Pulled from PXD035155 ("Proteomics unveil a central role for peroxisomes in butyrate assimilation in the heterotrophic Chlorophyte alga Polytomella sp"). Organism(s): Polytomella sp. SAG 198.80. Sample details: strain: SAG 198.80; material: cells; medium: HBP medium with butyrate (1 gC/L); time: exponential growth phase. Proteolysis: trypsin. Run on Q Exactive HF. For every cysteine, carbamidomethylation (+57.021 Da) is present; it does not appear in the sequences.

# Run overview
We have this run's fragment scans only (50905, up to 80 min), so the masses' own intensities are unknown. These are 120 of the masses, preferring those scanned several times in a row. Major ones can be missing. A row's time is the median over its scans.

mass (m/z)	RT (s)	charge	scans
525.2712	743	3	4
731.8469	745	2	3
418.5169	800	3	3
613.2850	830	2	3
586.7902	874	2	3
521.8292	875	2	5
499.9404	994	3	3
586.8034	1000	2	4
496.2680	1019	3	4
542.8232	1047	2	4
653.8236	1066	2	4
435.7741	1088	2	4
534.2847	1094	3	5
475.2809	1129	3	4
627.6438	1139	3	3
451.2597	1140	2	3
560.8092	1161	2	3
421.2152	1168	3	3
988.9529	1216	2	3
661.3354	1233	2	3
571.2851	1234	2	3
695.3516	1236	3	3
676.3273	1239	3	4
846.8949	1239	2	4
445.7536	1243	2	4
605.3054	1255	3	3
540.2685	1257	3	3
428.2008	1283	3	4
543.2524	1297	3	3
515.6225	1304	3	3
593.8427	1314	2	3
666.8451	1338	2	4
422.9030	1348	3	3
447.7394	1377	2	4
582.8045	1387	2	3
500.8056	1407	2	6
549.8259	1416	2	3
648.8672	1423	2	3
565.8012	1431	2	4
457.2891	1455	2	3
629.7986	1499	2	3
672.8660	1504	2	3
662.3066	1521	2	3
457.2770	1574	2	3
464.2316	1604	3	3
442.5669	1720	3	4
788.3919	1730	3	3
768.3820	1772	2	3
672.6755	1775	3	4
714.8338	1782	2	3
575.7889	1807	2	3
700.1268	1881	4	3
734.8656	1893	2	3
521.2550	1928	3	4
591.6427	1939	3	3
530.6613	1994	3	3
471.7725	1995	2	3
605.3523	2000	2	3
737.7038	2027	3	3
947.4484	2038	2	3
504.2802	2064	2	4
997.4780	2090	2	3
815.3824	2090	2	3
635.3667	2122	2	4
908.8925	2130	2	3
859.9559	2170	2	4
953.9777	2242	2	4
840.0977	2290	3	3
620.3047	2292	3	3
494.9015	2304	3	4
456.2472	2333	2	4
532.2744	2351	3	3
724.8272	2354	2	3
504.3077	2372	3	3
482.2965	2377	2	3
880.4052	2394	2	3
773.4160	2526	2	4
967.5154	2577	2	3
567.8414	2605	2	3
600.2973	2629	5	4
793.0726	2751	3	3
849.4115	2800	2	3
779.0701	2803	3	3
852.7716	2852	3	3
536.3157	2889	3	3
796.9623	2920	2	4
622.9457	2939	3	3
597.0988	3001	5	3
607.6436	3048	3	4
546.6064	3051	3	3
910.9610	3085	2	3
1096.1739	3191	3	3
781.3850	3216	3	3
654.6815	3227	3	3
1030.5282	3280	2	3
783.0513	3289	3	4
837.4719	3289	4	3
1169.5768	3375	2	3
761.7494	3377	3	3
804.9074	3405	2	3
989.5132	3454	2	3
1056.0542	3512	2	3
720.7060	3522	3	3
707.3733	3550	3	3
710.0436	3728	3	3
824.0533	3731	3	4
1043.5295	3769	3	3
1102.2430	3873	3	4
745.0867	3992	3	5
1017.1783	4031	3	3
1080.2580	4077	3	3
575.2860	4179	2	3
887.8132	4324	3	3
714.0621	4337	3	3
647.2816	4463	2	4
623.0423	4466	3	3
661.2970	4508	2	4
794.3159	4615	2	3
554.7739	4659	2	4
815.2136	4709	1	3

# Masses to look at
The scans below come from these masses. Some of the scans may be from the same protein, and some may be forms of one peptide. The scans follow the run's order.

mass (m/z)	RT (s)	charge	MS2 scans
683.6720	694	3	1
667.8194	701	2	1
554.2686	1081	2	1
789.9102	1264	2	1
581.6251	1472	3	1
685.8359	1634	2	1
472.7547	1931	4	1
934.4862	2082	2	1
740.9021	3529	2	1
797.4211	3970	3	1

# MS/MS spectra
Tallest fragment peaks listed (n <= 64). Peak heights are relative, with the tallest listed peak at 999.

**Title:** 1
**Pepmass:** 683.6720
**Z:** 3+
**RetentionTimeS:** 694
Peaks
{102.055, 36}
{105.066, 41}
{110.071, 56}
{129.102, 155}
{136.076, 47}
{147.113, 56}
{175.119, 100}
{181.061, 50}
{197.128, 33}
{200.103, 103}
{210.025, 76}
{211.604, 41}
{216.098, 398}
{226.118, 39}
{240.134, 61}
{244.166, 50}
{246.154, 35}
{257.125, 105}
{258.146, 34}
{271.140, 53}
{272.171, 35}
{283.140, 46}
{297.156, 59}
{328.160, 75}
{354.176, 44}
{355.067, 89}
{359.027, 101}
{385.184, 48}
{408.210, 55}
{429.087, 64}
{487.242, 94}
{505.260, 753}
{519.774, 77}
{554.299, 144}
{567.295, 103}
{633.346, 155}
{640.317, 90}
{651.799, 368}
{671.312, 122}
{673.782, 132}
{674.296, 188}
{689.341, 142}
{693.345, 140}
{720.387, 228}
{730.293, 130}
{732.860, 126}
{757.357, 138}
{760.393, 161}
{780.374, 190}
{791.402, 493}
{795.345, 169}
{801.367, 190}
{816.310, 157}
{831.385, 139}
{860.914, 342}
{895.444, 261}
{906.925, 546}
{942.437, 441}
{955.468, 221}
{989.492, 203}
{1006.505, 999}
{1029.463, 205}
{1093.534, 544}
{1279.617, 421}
Candidate sequences: {"SQIGAQANCITNASKPSSSK": "99%"}
Ions assigned: 129.10 [y1-H2O] | 147.11 [y1] | 216.10 [b2] | 257.13 [internal GAQ] | 271.14 [internal AQA] | 328.16 [internal GAQA] | 385.18 [internal AQAN] | 408.21 [y4] | 487.24 [y5-H2O] | 505.26 [y5] | 567.30 [b6-H2O] | 633.35 [y6] | 640.32 [y12^2] | 720.39 [y7] | 732.86 [y14^2] | 860.91 [y17^2] | 989.49 [y10-NH3] | 1006.51 [y10] | 1279.62 [y12]

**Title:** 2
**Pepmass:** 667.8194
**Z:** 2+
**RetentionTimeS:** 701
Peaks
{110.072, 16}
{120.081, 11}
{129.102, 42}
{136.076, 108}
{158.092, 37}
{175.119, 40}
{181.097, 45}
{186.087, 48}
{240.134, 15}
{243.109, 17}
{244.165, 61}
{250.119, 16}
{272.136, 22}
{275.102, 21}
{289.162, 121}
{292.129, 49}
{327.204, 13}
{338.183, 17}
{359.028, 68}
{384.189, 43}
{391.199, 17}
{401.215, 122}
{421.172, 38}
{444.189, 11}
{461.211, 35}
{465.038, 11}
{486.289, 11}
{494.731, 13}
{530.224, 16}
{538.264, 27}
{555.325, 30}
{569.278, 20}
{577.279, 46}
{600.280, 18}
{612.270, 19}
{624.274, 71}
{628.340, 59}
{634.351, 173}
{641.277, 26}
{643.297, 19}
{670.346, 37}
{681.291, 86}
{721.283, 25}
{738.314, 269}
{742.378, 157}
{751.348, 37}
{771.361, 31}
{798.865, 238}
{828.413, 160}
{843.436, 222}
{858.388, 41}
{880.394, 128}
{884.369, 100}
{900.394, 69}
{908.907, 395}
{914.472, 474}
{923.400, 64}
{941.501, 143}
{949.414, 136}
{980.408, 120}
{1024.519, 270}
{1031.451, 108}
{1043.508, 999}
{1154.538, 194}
Candidate sequences: {"YQEATNNLPER": "99%"}
Ions assigned: 136.08 [imm. Y] | 158.09 [y1-NH3] | 175.12 [y1] | 275.10 [b2-NH3] | 292.13 [b2] | 384.19 [y3-NH3] | 401.22 [y3] | 421.17 [b3] | 577.28 [y10-H2O^2] | 628.34 [y5] | 742.38 [y6] | 843.44 [y7] | 914.47 [y8] | 1043.51 [y9] | 1154.54 [y10-NH3]

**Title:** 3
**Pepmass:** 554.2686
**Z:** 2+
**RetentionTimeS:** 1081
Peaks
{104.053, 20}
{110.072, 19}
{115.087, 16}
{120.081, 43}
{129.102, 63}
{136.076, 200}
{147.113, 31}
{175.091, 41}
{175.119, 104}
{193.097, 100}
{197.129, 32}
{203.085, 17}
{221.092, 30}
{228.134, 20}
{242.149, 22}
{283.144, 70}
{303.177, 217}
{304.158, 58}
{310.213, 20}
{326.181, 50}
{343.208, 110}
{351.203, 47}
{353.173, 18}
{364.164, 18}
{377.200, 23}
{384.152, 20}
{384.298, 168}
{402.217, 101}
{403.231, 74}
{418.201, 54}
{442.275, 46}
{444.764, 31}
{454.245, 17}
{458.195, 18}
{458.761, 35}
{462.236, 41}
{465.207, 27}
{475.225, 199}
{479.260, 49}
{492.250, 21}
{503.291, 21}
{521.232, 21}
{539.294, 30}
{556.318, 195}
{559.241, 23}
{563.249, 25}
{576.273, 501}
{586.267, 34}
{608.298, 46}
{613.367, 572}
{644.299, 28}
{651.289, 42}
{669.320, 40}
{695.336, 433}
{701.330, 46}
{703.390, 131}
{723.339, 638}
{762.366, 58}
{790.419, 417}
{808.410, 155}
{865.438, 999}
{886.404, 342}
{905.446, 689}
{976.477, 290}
Candidate sequences: {"MADSFNVPAR": "99%"}
Ions assigned: 104.05 [imm. M] | 120.08 [imm. F] | 175.09 [a2] | 175.12 [y1] | 203.09 [b2] | 326.18 [y3-NH3] | 343.21 [y3] | 442.28 [y4] | 539.29 [y5-NH3] | 556.32 [y5] | 703.39 [y6] | 790.42 [y7] | 905.45 [y8] | 976.48 [y9]
Apparently also in the isolation window: GYYFTGDGAR [z=2] - 221.09 [b2] | 303.18 [y3] | 384.15 [b3] | 418.20 [y4] | 475.23 [y5] | 576.27 [y6] | 723.34 [y7] | 886.40 [y8]

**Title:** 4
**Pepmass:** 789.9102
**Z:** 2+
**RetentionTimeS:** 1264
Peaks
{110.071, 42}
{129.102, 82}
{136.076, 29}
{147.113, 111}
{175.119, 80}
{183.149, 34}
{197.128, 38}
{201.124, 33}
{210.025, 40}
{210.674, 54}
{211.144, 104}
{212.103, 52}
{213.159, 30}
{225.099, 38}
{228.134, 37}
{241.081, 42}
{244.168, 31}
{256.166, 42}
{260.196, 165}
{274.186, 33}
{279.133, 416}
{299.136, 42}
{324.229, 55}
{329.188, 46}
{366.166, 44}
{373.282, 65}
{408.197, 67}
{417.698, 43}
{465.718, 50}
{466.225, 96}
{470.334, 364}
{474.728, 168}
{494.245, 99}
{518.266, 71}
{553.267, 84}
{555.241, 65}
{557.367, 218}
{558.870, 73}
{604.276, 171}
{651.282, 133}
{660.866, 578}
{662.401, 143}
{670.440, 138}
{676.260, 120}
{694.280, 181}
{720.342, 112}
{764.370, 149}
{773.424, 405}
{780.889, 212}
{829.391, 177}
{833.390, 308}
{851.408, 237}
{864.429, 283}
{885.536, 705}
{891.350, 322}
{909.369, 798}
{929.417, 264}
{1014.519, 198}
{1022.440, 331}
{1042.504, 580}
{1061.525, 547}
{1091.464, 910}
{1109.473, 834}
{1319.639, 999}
Candidate sequences: {"[+42.0106]-SEPNSHSQISPLIK": "99%"}
Ions assigned: 110.07 [imm. H] | 129.10 [y1-H2O] | 147.11 [y1] | 183.15 [internal PL-CO] | 201.12 [internal IS] | 211.14 [internal PL] | 212.10 [internal PN] | 225.10 [internal SH] | 241.08 [b2-H2O] | 260.20 [y2] | 299.14 [internal PNS] | 324.23 [internal PLI] | 373.28 [y3] | 470.33 [y4] | 555.24 [b10^2] | 557.37 [y5] | 651.28 [internal PNSHSQ] | 660.87 [y12^2] | 670.44 [y6] | 676.26 [b6-H2O] | 694.28 [b6] | 780.89 [precursor-H2O^2] | 885.54 [y8] | 891.35 [b8-H2O] | 909.37 [b8] | 1022.44 [b9] | 1091.46 [b10-H2O] | 1109.47 [b10] | 1319.64 [b12]

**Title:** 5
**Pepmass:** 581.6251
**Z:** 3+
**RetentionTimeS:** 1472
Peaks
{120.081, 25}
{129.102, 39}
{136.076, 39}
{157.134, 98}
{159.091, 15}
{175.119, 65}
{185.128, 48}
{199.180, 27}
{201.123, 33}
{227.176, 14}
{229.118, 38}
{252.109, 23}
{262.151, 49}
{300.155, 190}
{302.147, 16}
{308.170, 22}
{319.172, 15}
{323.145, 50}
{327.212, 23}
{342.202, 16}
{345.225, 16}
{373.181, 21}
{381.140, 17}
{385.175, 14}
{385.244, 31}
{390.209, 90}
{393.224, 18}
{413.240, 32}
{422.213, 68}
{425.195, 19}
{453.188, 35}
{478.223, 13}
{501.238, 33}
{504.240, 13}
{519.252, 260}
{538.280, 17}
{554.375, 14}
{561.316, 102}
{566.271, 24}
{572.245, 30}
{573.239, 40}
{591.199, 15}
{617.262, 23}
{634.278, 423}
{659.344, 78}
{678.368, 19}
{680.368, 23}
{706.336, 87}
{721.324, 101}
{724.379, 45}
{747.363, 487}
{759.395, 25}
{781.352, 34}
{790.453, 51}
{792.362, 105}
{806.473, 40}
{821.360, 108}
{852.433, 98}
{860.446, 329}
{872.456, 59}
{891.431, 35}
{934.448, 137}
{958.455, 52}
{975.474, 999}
Candidate sequences: {"AHVGPVYQVAWSADSR": "90%"}
Ions assigned: 136.08 [imm. Y] | 159.09 [imm. W] | 175.12 [y1] | 262.15 [y2] | 308.17 [b3] | 501.24 [y9-H2O^2] | 561.32 [b6] | 721.32 [y6] | 724.38 [b7] | 792.36 [y7] | 852.43 [b8] | 891.43 [y8]
Apparently also in the isolation window: LLIDEVSSER [z=2] - 227.18 [b2] | 478.22 [y4] | 706.34 [y6] | 821.36 [y7] | 934.45 [y8]

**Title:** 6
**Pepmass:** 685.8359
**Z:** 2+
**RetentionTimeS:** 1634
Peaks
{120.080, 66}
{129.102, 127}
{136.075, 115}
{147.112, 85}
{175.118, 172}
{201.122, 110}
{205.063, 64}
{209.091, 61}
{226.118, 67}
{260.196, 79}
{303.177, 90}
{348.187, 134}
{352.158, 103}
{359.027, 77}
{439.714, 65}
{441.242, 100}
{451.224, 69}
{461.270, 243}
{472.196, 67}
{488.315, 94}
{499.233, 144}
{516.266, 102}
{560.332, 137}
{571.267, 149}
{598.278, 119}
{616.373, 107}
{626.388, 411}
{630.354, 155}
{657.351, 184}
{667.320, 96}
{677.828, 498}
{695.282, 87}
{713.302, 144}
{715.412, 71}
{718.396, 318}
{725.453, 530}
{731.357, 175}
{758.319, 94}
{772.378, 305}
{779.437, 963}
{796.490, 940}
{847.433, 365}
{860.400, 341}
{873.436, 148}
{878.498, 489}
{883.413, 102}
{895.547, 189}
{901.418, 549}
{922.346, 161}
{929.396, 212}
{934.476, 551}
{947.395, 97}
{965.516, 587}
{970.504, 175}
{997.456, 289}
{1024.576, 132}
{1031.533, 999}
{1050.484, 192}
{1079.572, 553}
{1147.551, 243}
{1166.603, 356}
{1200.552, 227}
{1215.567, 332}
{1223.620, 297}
Candidate sequences: {"M[+15.9949]GSNSVYQSLLR": "99%"}
Ions assigned: 136.08 [imm. Y] | 175.12 [y1] | 205.06 [b2] | 488.32 [y4] | 616.37 [y5] | 779.44 [y6] | 878.50 [y7] | 965.52 [y8] | 1079.57 [y9] | 1166.60 [y10] | 1223.62 [y11]

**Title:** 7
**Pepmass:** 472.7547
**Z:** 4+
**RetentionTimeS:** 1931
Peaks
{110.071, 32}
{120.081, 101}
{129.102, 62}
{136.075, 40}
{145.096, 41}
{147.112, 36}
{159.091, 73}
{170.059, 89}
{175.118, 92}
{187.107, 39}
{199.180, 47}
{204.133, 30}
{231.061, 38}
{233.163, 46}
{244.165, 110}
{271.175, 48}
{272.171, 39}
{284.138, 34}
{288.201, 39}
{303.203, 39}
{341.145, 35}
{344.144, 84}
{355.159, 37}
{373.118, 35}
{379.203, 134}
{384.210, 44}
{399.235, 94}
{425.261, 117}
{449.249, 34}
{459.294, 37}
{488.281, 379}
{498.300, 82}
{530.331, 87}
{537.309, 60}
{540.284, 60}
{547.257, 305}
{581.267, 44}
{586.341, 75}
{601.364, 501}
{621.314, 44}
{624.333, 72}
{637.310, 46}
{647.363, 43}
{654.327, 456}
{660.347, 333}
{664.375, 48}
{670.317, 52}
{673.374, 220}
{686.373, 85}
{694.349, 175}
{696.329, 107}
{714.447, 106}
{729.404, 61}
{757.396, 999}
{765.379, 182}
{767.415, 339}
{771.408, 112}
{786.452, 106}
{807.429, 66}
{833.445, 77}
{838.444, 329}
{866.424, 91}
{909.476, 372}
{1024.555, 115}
Candidate sequences: {"TALSHADVALAALNDHLR": "99%"}
Ions assigned: 110.07 [imm. H] | 145.10 [a2] | 175.12 [y1] | 271.18 [y2-NH3] | 288.20 [y2] | 384.21 [y6^2] | 425.26 [y3] | 540.28 [y4] | 637.31 [y5-NH3] | 654.33 [y5] | 696.33 [b7] | 767.42 [y6] | 838.44 [y7] | 866.42 [b9] | 909.48 [y8]

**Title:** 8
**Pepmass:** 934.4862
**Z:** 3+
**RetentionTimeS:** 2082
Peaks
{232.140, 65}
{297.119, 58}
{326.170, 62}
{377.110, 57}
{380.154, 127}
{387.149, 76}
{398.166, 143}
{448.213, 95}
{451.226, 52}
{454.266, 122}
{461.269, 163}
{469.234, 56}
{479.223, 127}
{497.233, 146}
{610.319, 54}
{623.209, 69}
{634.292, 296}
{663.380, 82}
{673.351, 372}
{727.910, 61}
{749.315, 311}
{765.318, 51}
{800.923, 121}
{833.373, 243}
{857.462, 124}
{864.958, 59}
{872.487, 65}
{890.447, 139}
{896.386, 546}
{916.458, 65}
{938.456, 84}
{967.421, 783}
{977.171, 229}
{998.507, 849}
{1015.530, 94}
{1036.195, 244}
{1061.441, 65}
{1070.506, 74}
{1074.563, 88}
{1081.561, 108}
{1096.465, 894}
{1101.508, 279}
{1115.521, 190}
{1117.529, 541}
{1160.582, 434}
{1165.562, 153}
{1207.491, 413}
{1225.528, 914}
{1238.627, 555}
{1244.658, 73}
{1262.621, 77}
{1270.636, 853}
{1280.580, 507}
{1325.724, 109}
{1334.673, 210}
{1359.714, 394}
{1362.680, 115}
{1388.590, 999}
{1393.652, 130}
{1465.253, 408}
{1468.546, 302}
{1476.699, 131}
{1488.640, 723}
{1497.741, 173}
Candidate sequences: unassigned

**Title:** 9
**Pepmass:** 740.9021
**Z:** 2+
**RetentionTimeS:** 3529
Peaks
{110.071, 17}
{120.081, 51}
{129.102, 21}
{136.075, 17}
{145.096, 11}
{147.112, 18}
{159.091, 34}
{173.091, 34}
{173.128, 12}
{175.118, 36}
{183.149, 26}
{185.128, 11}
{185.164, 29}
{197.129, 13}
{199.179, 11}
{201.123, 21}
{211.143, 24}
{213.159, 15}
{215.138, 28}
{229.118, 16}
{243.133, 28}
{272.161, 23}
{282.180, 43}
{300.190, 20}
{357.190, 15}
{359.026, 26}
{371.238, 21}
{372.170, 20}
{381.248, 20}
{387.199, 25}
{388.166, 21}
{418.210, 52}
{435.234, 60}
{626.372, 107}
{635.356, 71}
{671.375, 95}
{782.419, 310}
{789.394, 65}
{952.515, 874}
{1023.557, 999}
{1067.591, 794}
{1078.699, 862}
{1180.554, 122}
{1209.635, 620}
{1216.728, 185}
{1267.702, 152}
Candidate sequences: {"TAVWAGLFSLPYR": "99%"}
Ions assigned: 120.08 [imm. F] | 136.08 [imm. Y] | 145.10 [a2] | 159.09 [imm. W] | 173.09 [b2] | 173.13 [internal SL-CO] | 175.12 [y1] | 183.15 [internal LP-CO] | 201.12 [internal SL] | 211.14 [internal LP] | 272.16 [b3] | 357.19 [internal AVW] | 418.21 [y3-NH3] | 435.23 [y3] | 635.36 [y5] | 782.42 [y6] | 952.52 [y8] | 1023.56 [y9] | 1209.64 [y10]

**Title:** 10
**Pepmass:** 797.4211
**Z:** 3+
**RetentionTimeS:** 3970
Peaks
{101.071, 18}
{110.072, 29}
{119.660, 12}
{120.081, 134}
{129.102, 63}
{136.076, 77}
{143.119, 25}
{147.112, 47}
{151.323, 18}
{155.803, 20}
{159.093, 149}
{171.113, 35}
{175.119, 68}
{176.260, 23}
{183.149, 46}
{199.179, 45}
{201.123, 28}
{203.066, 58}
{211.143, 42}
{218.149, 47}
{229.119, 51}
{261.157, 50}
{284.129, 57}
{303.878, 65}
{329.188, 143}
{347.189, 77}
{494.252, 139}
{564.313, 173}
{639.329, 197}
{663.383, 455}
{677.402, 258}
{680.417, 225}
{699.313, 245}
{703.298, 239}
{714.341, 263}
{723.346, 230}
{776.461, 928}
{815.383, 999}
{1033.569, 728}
Candidate sequences: {"IPPGQAIVWAVSDQITGYFEAK": "99%"}
Ions assigned: 101.07 [imm. Q] | 120.08 [imm. F] | 129.10 [y1-H2O] | 136.08 [imm. Y] | 143.12 [internal AV-CO] | 147.11 [y1] | 159.09 [imm. W] | 171.11 [internal AV] | 183.15 [a2] | 201.12 [y2-NH3] | 203.07 [internal SD] | 211.14 [b2] | 218.15 [y2] | 329.19 [y3-H2O] | 347.19 [y3] | 494.25 [y4] | 564.31 [b6] | 677.40 [b7] | 714.34 [y6] | 776.46 [b8] | 815.38 [y7] | 1033.57 [b10]

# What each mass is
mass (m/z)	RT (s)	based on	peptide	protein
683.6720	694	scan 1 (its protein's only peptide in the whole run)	SQIGAQANCITNASKPSSSK	Peptidase M16 N-terminal domain-containing protein (A0A7S0VD42) (rests on one peptide)
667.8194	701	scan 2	YQEATNNLPER	NLE domain-containing protein (A0A7S0YIW1)
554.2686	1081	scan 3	MADSFNVPAR	Acetolactate synthase (A0A7S0YXN6)
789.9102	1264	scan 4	[+42.0106]-SEPNSHSQISPLIK	Uncharacterized protein (A0A7S0VIY9)
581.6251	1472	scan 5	AHVGPVYQVAWSADSR	NLE domain-containing protein (A0A7S0YIW1)
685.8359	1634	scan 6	M[+15.9949]GSNSVYQSLLR	Uncharacterized protein (A0A7S0VIY9)
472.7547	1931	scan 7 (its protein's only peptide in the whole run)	TALSHADVALAALNDHLR	Uncharacterized protein (A0A7S0UXA4) (rests on one peptide)
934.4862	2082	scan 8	unlabelled	-
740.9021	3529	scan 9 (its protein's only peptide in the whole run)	TAVWAGLFSLPYR	Glycolipid transfer protein domain-containing protein (A0A7S0VAD0) (rests on one peptide)
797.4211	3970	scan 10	IPPGQAIVWAVSDQITGYFEAK	Uncharacterized protein (A0A7S0VIY9)

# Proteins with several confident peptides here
- Scans 2 and 5: 2 peptides of NLE domain-containing protein (PPAR00522_LOCUS13612, A0A7S0YIW1, Polytomella parva). These scans cover residues 374-384 and 453-468 of its 504 residues.
- Scans 4, 6 and 10: 3 peptides of Uncharacterized protein (PPAR00522_LOCUS19407, A0A7S0VIY9, Polytomella parva). These scans cover residues 2-15, 86-97 and 279-300 of its 303 residues.